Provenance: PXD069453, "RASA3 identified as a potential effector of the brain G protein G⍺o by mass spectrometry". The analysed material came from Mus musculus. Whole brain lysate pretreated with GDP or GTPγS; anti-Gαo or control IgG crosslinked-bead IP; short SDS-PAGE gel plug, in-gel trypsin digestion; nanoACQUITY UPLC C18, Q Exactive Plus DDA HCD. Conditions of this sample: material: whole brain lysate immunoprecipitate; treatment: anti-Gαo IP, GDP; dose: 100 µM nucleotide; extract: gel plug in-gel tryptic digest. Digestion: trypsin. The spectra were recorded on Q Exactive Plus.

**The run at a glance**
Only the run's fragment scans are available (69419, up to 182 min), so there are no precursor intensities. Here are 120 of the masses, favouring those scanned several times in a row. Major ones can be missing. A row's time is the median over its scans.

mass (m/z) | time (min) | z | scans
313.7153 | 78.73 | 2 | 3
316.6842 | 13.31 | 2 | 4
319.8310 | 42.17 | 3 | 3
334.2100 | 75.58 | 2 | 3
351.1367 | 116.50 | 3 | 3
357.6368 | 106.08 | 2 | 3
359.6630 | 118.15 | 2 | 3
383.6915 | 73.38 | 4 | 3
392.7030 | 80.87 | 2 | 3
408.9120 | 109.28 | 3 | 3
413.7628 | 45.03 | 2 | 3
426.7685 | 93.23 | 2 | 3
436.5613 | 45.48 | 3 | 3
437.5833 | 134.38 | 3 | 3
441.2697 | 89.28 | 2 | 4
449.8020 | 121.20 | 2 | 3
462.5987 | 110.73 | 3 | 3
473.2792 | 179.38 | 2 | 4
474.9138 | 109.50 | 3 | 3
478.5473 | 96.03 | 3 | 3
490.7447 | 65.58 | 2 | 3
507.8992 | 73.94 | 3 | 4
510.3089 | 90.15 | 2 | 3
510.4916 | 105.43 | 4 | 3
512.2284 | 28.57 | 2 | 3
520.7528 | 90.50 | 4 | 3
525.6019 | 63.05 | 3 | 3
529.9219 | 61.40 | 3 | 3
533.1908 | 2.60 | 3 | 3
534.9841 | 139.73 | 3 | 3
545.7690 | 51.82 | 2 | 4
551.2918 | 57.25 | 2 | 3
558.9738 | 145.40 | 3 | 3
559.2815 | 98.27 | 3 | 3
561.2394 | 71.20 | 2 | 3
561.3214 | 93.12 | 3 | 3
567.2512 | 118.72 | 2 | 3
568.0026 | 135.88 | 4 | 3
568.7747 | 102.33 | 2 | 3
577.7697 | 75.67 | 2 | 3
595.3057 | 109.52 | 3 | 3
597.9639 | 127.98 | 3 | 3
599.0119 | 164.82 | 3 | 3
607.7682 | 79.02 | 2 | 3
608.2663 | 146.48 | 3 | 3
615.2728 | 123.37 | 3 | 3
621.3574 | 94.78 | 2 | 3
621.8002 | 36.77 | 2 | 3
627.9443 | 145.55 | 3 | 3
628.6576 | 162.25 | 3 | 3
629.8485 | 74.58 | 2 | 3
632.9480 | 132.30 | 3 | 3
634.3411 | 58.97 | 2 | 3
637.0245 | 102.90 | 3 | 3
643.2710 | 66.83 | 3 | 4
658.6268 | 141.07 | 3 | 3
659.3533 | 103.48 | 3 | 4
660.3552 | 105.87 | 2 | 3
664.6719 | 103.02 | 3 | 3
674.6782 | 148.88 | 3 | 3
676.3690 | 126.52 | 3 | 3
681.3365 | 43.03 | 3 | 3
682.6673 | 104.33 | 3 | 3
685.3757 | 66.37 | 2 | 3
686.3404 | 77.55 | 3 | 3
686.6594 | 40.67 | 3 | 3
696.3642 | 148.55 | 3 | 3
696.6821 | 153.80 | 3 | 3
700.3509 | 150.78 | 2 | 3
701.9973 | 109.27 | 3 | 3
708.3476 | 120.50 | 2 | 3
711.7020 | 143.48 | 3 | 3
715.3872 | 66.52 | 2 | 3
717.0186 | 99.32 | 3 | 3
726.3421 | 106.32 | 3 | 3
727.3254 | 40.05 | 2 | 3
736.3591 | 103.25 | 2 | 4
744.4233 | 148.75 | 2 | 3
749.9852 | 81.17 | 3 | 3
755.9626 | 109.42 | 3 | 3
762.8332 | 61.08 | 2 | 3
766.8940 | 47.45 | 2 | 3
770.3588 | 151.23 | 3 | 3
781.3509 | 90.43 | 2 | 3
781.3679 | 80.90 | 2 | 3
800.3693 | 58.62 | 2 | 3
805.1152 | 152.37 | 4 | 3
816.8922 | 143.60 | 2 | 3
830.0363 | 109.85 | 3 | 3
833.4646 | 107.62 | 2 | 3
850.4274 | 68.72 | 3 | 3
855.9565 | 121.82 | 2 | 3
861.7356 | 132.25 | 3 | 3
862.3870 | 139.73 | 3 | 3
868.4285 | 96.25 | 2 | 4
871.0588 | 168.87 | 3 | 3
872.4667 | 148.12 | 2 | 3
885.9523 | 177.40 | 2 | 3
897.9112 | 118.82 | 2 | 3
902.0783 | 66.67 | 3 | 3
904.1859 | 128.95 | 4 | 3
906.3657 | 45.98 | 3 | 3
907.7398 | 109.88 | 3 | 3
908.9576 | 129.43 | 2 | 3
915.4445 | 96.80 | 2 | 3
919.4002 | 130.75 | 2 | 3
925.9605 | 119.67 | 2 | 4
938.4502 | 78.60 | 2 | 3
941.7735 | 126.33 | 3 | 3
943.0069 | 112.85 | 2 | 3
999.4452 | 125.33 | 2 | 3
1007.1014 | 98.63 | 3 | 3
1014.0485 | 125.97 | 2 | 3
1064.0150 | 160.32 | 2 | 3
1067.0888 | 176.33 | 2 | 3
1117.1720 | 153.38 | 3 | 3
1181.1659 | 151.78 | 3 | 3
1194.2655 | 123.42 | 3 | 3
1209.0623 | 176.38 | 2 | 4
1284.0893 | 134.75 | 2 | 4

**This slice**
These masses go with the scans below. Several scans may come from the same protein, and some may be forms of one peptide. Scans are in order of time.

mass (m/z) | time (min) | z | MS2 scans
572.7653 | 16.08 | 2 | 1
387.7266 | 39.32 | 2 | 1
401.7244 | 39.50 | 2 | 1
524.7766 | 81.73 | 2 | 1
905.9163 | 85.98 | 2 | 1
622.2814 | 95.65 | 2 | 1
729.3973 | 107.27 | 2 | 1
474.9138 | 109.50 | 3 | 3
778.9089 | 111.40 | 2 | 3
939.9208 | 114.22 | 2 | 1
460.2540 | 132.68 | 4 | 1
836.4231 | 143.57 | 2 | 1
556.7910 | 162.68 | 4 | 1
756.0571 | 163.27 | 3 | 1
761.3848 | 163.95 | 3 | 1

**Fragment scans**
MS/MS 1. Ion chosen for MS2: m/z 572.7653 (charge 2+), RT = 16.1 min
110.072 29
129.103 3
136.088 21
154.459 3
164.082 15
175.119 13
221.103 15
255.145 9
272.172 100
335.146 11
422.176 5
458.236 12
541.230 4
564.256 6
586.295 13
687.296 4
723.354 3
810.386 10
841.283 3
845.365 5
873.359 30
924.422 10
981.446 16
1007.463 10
Assigned peaks: 110.072 is imm. H; 136.088 is a1; 164.082 is b1; 175.119 is y1; 221.103 is b2; 255.145 is y2-NH3; 272.172 is y2; 335.146 is b3; 422.176 is b4; 458.236 is y4; 541.230 is b5-H2O; 564.256 is p-NH3++; 586.295 is y5; 687.296 is b6; 723.354 is y6; 810.386 is y7; 845.365 is a8; 873.359 is b8; 924.422 is y8; 981.446 is y9
Best match: [+26.0157]-HGNSHQGEPR - probable
Source protein: Keratin, type I cytoskeletal 10 (KRT10, P13645, Homo sapiens) (or a close relative), a common contaminant

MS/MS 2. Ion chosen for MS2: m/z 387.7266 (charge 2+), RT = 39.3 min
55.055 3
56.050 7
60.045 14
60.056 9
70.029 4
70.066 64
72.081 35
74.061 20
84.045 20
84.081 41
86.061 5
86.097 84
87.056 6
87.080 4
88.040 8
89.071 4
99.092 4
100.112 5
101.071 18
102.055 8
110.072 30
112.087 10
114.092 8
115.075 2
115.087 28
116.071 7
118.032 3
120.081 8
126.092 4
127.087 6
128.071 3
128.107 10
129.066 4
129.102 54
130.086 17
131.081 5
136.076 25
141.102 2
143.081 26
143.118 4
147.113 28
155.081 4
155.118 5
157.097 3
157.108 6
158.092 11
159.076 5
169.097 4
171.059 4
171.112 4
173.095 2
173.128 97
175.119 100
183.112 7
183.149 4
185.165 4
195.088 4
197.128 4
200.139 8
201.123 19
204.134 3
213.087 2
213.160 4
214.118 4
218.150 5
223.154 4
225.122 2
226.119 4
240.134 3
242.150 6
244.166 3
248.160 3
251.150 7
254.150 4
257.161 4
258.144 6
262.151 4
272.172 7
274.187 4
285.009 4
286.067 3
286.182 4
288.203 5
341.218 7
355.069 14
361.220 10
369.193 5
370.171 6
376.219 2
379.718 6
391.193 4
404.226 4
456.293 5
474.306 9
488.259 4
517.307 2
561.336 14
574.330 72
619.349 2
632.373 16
Assigned peaks: 60.045 is imm. S; 72.081 is imm. V; 86.097 is imm. L/I; 112.087 is imm. R-NH3; 115.087 is a2; 143.081 is b2; 157.108 is y1-H2O; 158.092 is y1-NH3; 175.119 is y1; 214.118 is b3; 262.151 is y2; 361.220 is y3; 456.293 is y4-H2O; 474.306 is y4; 561.336 is y5; 632.373 is y6
Best match: AAASLVSR - confident
Source protein: Ral GTPase-activating protein subunit alpha-1 (Ralgapa1, Q6GYP7)

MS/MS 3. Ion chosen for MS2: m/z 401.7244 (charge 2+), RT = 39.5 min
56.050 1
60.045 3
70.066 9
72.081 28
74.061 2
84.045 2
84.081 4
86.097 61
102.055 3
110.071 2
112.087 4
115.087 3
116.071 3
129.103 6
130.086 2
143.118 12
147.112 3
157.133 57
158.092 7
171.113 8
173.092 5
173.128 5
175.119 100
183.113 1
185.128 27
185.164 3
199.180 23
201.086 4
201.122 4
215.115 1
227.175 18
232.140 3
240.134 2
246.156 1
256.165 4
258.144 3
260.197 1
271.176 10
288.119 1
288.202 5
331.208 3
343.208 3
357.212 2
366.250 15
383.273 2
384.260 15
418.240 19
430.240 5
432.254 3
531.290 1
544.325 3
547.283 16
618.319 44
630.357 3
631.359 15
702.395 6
Assigned peaks: 60.045 is imm. S; 72.081 is imm. V; 84.045 is imm. E-H2O; 86.097 is imm. L/I; 102.055 is imm. E; 112.087 is imm. R-NH3; 157.133 is a2; 158.092 is y1-NH3; 173.092 is int. AE-CO; 175.119 is y1; 185.128 is b2; 201.086 is int. AE; 215.115 is y2-NH3; 232.140 is y2; 256.165 is b3; 288.119 is int. AES; 331.208 is y3; 418.240 is y4; 547.283 is y5; 618.319 is y6
Best match: ALAESVGR - confident
Source protein: C-Jun-amino-terminal kinase-interacting protein 1 (Mapk8ip1, Q9WVI9)

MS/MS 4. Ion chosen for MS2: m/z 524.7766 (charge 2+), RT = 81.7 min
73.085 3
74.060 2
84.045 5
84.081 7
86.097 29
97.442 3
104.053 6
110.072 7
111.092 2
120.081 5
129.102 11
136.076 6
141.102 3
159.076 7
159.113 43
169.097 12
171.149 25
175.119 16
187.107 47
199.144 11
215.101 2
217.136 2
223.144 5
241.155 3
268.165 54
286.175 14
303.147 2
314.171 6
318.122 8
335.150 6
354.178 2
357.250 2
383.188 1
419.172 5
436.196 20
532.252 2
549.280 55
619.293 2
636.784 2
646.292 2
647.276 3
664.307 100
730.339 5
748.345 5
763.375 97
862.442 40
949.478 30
Assigned peaks: 74.060 is imm. T; 86.097 is imm. L/I; 159.113 is a2; 169.097 is b2-H2O; 171.149 is int. VV-CO; 175.119 is y1; 187.107 is b2; 199.144 is int. VV; 215.101 is int. VD; 268.165 is b3-H2O; 286.175 is b3; 314.171 is int. VVD; 318.122 is y2-NH3; 335.150 is y2; 419.172 is y3-NH3; 436.196 is y3; 532.252 is y4-NH3; 549.280 is y4; 646.292 is y5-H2O; 647.276 is y5-NH3; 664.307 is y5; 763.375 is y6; 862.442 is y7; 949.478 is y8
Best match: VSVVDLTC[+57.0215]R - confident
Source protein: Glyceraldehyde-3-phosphate dehydrogenase (Gapdh, P16858) (or a close relative)

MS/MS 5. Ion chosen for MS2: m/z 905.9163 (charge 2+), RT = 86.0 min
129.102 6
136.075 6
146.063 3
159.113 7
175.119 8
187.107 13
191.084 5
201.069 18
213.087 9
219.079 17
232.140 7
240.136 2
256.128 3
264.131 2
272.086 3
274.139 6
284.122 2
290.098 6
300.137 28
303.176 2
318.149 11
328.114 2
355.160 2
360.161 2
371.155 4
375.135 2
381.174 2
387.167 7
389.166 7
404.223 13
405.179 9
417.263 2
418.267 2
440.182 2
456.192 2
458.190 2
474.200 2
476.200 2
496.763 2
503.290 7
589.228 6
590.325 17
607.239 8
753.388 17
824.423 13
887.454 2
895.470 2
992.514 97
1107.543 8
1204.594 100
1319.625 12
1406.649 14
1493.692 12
Assigned peaks: 136.075 is imm. Y; 159.113 is int. SV-CO; 175.119 is y1; 187.107 is int. SV; 191.084 is a2; 201.069 is b2-H2O; 213.087 is int. DP; 219.079 is b2; 232.140 is y2; 240.136 is int. PAA; 256.128 is int. SVS-H2O; 272.086 is int. SSD-H2O; 274.139 is int. SVS; 284.122 is int. DPA; 290.098 is int. SSD; 300.137 is b3-H2O; 303.176 is y3; 318.149 is b3; 328.114 is int. DPD; 355.160 is int. DPAA; 381.174 is int. PDPA; 387.167 is b4-H2O; 389.166 is int. VSSD; 404.223 is y4; 405.179 is b4; 474.200 is b5-H2O; 496.763 is y10++; 503.290 is y5; 589.228 is b6-H2O; 590.325 is y6; 607.239 is b6; 753.388 is y7; 824.423 is y8; 895.470 is y9; 992.514 is y10; 1107.543 is y11; 1204.594 is y12; 1319.625 is y13; 1406.649 is y14; 1493.692 is y15
Best match: MSVSSDPDPAAYSVTAGR - confident
Source protein: C-Jun-amino-terminal kinase-interacting protein 1 (Mapk8ip1, Q9WVI9)

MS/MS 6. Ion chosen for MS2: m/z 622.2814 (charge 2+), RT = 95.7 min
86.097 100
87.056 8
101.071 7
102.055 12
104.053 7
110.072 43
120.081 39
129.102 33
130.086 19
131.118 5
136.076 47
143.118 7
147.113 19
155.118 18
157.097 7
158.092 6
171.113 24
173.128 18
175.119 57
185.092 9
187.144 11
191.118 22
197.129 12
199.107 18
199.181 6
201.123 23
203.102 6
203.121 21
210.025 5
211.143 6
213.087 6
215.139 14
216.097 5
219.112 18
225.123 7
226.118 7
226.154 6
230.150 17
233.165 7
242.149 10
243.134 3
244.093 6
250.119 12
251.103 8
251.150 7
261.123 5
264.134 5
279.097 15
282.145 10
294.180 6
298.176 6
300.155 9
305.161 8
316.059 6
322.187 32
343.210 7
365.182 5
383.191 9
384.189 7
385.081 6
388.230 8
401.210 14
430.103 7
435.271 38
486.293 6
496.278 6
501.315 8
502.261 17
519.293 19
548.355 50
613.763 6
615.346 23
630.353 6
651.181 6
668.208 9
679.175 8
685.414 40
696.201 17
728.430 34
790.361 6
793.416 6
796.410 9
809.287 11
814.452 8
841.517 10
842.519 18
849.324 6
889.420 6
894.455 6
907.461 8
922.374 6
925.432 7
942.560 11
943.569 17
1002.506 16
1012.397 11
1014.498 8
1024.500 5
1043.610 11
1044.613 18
Assigned peaks: 86.097 is imm. L/I; 87.056 is imm. N; 102.055 is imm. E; 110.072 is imm. H; 120.081 is imm. F; 158.092 is y1-NH3; 175.119 is y1; 305.161 is y2-NH3; 316.059 is b3; 322.187 is y2; 343.210 is y5++; 430.103 is b4; 435.271 is y3; 548.355 is y4; 613.763 is p-NH3++; 668.208 is a6; 679.175 is b6-NH3; 685.414 is y5; 696.201 is b6; 809.287 is b7; 814.452 is y6; 922.374 is b8
Best match: C[+39.9949]GDNEHLIFR - likely
Source protein: Disabled homolog 2-interacting protein (Dab2ip, Q3UHC7), if the peptide is right

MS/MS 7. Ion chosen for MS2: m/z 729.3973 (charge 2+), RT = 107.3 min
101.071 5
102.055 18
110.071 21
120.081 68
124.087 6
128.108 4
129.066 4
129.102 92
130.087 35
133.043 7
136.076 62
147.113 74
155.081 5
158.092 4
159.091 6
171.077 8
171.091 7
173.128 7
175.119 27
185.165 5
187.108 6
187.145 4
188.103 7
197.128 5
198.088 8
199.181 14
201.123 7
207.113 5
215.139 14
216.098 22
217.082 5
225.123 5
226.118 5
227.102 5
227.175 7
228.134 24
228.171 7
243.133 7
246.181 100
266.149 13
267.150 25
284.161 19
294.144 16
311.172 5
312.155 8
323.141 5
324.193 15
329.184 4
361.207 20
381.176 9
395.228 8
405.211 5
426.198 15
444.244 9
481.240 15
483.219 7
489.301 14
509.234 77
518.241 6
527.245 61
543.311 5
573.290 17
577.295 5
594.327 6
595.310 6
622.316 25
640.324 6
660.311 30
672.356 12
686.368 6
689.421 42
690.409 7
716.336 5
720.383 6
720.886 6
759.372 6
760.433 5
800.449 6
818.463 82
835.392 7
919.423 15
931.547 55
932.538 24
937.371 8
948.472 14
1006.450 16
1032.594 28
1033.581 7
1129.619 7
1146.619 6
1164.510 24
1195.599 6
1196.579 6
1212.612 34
Assigned peaks: 101.071 is imm. Q; 102.055 is imm. E; 129.102 is y1-H2O; 130.087 is y1-NH3; 147.113 is y1; 171.077 is a2; 173.128 is int. SI-CO; 187.145 is int. TI-CO; 188.103 is int. NT-CO; 197.128 is int. TI-H2O; 198.088 is int. NT-H2O; 201.123 is int. SI; 215.139 is int. TI; 216.098 is int. NT; 217.082 is int. ES; 225.123 is int. IE-H2O; 228.134 is int. IN; 228.171 is y2-H2O; 243.133 is int. IE; 246.181 is y2; 284.161 is a3; 294.144 is b3-H2O; 311.172 is int. INT-H2O; 312.155 is b3; 329.184 is int. INT; 361.207 is y3; 426.198 is b4; 444.244 is int. SLKD; 489.301 is y4; 509.234 is b5-H2O; 527.245 is b5; 622.316 is b6-H2O; 640.324 is b6; 689.421 is y6; 720.383 is p-H2O++; 720.886 is p-NH3++; 800.449 is y7-H2O; 818.463 is y7; 931.547 is y8; 1032.594 is y9; 1129.619 is y10-NH3; 1212.612 is b11
Best match: [-17.0265]-QSINTIESLKDVK - confident
Source protein: Exocyst complex component 3 (Exoc3, Q6KAR6)

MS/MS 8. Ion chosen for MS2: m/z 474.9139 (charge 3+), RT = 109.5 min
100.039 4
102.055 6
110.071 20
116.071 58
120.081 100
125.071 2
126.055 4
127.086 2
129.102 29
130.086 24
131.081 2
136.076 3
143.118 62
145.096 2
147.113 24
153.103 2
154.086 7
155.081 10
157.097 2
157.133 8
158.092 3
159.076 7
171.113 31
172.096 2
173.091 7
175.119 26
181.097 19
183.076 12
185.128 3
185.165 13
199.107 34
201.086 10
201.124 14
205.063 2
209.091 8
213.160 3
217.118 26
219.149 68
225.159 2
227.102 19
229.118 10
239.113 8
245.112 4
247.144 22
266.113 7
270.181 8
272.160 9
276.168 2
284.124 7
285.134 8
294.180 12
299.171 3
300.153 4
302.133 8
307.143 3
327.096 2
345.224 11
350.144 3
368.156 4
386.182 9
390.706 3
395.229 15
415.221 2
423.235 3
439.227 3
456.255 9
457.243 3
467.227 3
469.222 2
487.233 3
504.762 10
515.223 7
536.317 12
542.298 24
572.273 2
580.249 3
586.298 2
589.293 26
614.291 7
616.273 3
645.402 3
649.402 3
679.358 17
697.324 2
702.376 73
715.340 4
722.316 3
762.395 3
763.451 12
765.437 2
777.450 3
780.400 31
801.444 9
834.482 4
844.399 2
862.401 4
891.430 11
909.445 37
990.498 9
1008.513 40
Assigned peaks: none
Best match: no peptide assigned

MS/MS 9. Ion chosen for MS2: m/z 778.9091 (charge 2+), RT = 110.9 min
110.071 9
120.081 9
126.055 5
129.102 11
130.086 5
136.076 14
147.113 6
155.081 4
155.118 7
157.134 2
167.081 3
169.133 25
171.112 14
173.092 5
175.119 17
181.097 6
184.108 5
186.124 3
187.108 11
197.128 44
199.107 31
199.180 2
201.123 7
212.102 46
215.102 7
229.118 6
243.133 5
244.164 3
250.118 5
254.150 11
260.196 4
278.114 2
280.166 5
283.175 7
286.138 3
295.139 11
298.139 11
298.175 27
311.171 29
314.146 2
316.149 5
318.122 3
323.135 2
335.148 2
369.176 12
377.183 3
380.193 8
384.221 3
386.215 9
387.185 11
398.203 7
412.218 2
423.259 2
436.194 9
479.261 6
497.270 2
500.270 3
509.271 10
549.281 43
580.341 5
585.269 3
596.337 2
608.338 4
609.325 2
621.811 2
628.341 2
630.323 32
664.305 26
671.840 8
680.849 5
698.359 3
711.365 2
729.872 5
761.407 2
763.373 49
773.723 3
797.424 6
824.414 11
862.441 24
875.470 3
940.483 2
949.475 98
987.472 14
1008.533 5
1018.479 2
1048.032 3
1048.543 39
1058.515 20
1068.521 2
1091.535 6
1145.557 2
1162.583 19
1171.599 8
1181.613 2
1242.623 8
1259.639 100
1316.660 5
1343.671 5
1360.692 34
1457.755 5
Relative to scan 4, this peptide measures about 508.26 Da heavier. Recurring here: scan 4's y1, y2, y3, y4, y5, y6, y7 and y8.
Assigned peaks: 169.133 is a2; 171.112 is int. PT-CO; 175.119 is y1; 181.097 is int. PT-H2O; 184.108 is int. PN-CO; 187.108 is int. VS; 197.128 is b2; 199.107 is int. PT; 201.123 is int. DL-CO; 212.102 is int. PN; 215.102 is int. VD; 229.118 is int. DL; 280.166 is b3-H2O; 298.175 is b3; 311.171 is int. PNV; 318.122 is y2-NH3; 335.148 is y2; 398.203 is int. PNVS; 412.218 is int. TPNV; 436.194 is y3; 497.270 is int. PNVSV; 509.271 is b5; 549.281 is y4; 580.341 is a6; 596.337 is int. PNVSVV; 608.338 is b6; 621.811 is y11-NH3++; 630.323 is y11++; 664.305 is y5; 671.840 is y12-H2O++; 680.849 is y12++; 763.373 is y6; 862.441 is y7; 949.475 is y8; 1008.533 is b10; 1048.543 is y9; 1145.557 is y10-NH3; 1162.583 is y10; 1259.639 is y11; 1343.671 is y12-NH3; 1360.692 is y12
Best match: VPTPNVSVVDLTC[+57.0215]R - confident
Source protein: Glyceraldehyde-3-phosphate dehydrogenase (Gapdh, P16858) (or a close relative)

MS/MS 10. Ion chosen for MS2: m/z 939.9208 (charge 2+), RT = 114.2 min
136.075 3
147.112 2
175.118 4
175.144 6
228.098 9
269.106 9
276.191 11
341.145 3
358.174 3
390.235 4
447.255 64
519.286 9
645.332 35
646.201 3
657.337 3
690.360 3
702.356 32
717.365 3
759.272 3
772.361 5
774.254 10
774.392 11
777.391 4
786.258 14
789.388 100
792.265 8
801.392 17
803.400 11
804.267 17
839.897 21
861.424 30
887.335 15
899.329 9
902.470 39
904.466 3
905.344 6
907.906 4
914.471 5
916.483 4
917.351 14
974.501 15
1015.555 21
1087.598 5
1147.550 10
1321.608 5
Assigned peaks: none
Best match: unknown

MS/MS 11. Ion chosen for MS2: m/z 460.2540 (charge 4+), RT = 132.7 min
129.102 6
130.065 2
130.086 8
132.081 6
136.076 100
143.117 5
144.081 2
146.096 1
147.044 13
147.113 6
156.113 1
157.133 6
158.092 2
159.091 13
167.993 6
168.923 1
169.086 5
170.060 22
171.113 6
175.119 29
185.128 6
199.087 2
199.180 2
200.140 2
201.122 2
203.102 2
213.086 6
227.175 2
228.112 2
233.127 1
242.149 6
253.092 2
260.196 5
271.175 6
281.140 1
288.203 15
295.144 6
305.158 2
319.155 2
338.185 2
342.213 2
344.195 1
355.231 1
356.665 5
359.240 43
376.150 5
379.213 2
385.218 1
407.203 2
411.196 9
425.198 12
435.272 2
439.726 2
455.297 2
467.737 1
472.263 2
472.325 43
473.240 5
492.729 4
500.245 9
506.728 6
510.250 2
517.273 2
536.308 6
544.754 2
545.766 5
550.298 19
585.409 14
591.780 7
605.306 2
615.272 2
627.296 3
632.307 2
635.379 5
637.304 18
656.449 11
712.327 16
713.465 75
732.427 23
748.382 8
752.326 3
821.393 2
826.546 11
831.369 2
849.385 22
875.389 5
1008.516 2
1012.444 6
Assigned peaks: 136.076 is imm. Y; 143.117 is int. IG-CO; 157.133 is int. AL-CO; 158.092 is y1-NH3; 171.113 is int. IG; 175.119 is y1; 185.128 is int. AL; 199.180 is int. LL-CO; 213.086 is int. PD; 227.175 is int. LL; 233.127 is a2; 242.149 is int. IGA; 253.092 is int. DH; 271.175 is y2-NH3; 288.203 is y2; 342.213 is y3-NH3; 355.231 is int. IGAL; 359.240 is y3; 376.150 is b3; 385.218 is int. DIR; 455.297 is y4-NH3; 472.325 is y4; 500.245 is int. DIRD; 506.728 is b8++; 585.409 is y5; 591.780 is b10++; 627.296 is b11++; 656.449 is y6; 712.327 is int. PDIRDD; 713.465 is y7; 826.546 is y8; 875.389 is b7; 1012.444 is b8
Best match: YPDIRDDHIGALLALR - confident
Source protein: Exocyst complex component 3 (Exoc3, Q6KAR6)

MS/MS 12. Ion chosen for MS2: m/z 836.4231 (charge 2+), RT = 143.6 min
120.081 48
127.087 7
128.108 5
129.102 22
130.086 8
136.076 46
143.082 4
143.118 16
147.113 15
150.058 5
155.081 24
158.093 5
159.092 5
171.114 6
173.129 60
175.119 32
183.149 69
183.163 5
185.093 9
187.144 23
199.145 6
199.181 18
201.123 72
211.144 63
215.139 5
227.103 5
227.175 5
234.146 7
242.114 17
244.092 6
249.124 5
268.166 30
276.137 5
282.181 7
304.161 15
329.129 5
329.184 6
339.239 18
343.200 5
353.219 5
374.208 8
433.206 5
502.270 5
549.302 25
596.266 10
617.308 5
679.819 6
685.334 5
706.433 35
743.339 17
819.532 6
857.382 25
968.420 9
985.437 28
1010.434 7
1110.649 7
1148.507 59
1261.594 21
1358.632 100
Assigned peaks: 120.081 is imm. F; 136.076 is imm. Y; 158.093 is y1-NH3; 173.129 is a2; 175.119 is y1; 183.149 is int. IP-CO; 199.181 is int. LI-CO; 201.123 is b2; 211.144 is int. IP; 227.175 is int. LI; 304.161 is y2; 374.208 is int. PLY; 433.206 is y3; 502.270 is int. PLYQ; 596.266 is y4; 679.819 is y10++; 743.339 is y5; 857.382 is y6; 968.420 is y7-NH3; 985.437 is y7; 1148.507 is y8; 1261.594 is y9; 1358.632 is y10
Best match: SLIPLYQNFYEER - confident
Source protein: Ral GTPase-activating protein subunit alpha-1 (Ralgapa1, Q6GYP7)

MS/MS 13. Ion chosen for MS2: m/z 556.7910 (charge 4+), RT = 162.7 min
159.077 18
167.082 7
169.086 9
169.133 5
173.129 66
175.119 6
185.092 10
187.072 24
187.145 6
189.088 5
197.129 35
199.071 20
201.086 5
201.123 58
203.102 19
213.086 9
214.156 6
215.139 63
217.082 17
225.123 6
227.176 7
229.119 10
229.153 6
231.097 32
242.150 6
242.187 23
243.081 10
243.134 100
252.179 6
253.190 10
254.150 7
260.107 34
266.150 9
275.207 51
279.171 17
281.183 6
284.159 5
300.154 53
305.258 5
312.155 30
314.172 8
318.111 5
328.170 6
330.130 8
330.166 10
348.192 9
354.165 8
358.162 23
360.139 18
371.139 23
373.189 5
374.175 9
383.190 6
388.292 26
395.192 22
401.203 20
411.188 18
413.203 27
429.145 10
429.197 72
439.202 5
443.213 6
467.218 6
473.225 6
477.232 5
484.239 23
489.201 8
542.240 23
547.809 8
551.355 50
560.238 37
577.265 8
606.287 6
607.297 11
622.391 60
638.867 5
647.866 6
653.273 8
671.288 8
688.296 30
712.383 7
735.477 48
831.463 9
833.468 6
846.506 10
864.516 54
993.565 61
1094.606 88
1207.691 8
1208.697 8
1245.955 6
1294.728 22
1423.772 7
Assigned peaks: 159.077 is a2; 173.129 is int. SL-CO; 187.072 is b2; 187.145 is int. LT-CO; 189.088 is int. ES-CO; 197.129 is int. LT-H2O; 199.071 is int. ES-H2O; 201.123 is int. SL; 203.102 is int. TE-CO; 213.086 is int. TE-H2O; 214.156 is int. QI-CO; 215.139 is int. LT; 217.082 is int. ES; 225.123 is int. LE-H2O; 229.119 is int. DL; 231.097 is int. TE; 242.150 is int. QI; 242.187 is int. LK; 243.134 is int. LE; 260.107 is int. MQ; 275.207 is y2; 300.154 is b3; 312.155 is int. IES-H2O; 314.172 is int. ELA; 330.166 is int. IES; 348.192 is int. LAY; 358.162 is int. DLE; 360.139 is int. TEE; 373.189 is int. MQI; 374.175 is int. LEM; 388.292 is y3; 401.203 is a4; 411.188 is b4-H2O; 429.197 is b4; 443.213 is int. EELA; 473.225 is int. LTEE; 477.232 is int. ELAY; 489.201 is int. DLEM; 547.809 is y9++; 551.355 is y4; 560.238 is b5; 622.391 is y5; 638.867 is y11-H2O++; 647.866 is y11++; 688.296 is b6; 712.383 is y12++; 735.477 is y6; 846.506 is y7-H2O; 864.516 is y7; 993.565 is y8; 1094.606 is y9; 1207.691 is y10; 1208.697 is y10 13C; 1294.728 is y11; 1423.772 is y12
Best match: ADLEMQIESLTEELAYLKK - confident
Source protein: Keratin, type I cytoskeletal 10 (KRT10, P13645, Homo sapiens) (or a close relative), a common contaminant

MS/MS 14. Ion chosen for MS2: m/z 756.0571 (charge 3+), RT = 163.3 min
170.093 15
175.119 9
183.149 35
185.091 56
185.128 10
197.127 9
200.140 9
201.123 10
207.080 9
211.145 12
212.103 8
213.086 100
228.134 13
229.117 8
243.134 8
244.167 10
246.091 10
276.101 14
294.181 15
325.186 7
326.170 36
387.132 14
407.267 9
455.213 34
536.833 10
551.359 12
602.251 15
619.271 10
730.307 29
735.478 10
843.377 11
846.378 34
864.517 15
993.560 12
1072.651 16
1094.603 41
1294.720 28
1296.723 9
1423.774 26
Relative to scan 13, the neutral mass is about 42.01 Da heavier. Recurring here: scan 13's y4, y6, y7, y8, y9, y11 and y12. Moved by the same mass: that scan's b5 to 602.251, b6 to 730.307.
Assigned peaks: 185.091 is a2; 185.128 is int. LA; 201.123 is int. SL; 213.086 is b2; 229.117 is int. DL; 243.134 is int. LE; 276.101 is int. M[+15.9949]Q; 326.170 is b3; 455.213 is b4; 551.359 is y4; 602.251 is b5; 730.307 is b6; 735.478 is y6; 843.377 is b7; 864.517 is y7; 993.560 is y8; 1094.603 is y9; 1294.720 is y11; 1423.774 is y12
Best match: [+26.0157]-ADLEM[+15.9949]QIESLTEELAYLKK - probable
Source protein: Keratin, type I cytoskeletal 10 (KRT10, P13645, Homo sapiens) (or a close relative), a common contaminant

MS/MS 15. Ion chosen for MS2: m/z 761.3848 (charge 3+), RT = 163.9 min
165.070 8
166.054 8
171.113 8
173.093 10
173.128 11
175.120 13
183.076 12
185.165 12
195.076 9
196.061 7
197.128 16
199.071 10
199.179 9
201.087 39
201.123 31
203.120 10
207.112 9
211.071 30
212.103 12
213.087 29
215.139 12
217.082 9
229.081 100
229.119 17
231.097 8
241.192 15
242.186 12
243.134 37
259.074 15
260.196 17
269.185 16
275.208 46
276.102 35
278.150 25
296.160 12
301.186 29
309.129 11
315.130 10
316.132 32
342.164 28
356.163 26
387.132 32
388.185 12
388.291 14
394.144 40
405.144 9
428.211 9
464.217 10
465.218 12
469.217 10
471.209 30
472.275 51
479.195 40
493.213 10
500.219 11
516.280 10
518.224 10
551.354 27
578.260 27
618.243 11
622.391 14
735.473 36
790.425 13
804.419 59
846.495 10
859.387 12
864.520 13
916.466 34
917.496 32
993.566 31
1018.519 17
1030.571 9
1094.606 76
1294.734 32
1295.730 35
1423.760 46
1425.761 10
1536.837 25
Relative to scan 14, the neutral mass is about 15.98 Da heavier. The peaks in common include scan 14's y4, y6, y7, y8, y9, y11 and y12. Shifted by that mass: that scan's b5 to 618.243.
Assigned peaks: 201.087 is a2; 211.071 is b2-H2O; 229.081 is b2; 275.208 is y2; 342.164 is b3; 387.132 is int. EM[+15.9949]Q-H2O; 388.291 is y3; 405.144 is int. EM[+15.9949]Q; 471.209 is b4; 518.224 is int. LEM[+15.9949]Q; 551.354 is y4; 618.243 is b5; 622.391 is y5; 735.473 is y6; 846.495 is y7-H2O; 859.387 is b7; 864.520 is y7; 993.566 is y8; 1018.519 is y17-H2O++; 1094.606 is y9; 1294.734 is y11; 1295.730 is y11 13C; 1423.760 is y12; 1536.837 is y13
Best match: [+42.0106]-ADLEM[+15.9949]QIESLTEELAYLKK - probable
Source protein: Keratin, type I cytoskeletal 10 (KRT10, P13645, Homo sapiens) (or a close relative), a common contaminant

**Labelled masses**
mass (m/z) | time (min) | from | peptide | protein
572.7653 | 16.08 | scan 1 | [+26.0157]-HGNSHQGEPR | KRT10 of Homo sapiens (or a close relative), a contaminant
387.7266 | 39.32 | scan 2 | AAASLVSR | Ralgapa1
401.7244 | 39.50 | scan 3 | ALAESVGR | Mapk8ip1
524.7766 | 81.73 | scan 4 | VSVVDLTC[+57.0215]R | Gapdh (or a close relative)
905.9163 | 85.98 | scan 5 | MSVSSDPDPAAYSVTAGR | Mapk8ip1
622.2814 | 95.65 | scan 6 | C[+39.9949]GDNEHLIFR (uncertain) | Dab2ip, if the peptide is right
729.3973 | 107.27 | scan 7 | [-17.0265]-QSINTIESLKDVK | Exoc3
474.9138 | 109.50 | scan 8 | unassigned | -
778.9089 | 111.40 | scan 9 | VPTPNVSVVDLTC[+57.0215]R | Gapdh (or a close relative)
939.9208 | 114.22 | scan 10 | unassigned | -
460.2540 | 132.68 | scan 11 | YPDIRDDHIGALLALR | Exoc3
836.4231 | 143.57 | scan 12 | SLIPLYQNFYEER | Ralgapa1
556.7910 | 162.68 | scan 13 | ADLEMQIESLTEELAYLKK | KRT10 of Homo sapiens (or a close relative), a contaminant
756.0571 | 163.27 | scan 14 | [+26.0157]-ADLEM[+15.9949]QIESLTEELAYLKK | KRT10 of Homo sapiens (or a close relative), a contaminant
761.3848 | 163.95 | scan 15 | [+42.0106]-ADLEM[+15.9949]QIESLTEELAYLKK | KRT10 of Homo sapiens (or a close relative), a contaminant

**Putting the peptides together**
- Scans 1, 13, 14 and 15: 2 peptides of Keratin, type I cytoskeletal 10 (KRT10, P13645, Homo sapiens), a common contaminant. These scans cover residues 185-194 and 267-285 of its 584 residues.
- Scans 2 and 12: 2 peptides of Ral GTPase-activating protein subunit alpha-1 (Ralgapa1, Q6GYP7). These scans cover residues 339-346 and 1984-1996 of its 2035 residues.
- Scans 3 and 5: 2 peptides of C-Jun-amino-terminal kinase-interacting protein 1 (Mapk8ip1, Q9WVI9). These scans cover residues 303-320 and 678-685 of its 707 residues.
- Scans 4 and 9: 2 peptides of Glyceraldehyde-3-phosphate dehydrogenase (Gapdh, P16858). These scans cover residues 233-246 of its 333 residues. Each could also come from a close relative.
- Scans 7 and 11: 2 peptides of Exocyst complex component 3 (Exoc3, Q6KAR6). These scans cover residues 98-110 and 695-710 of its 755 residues.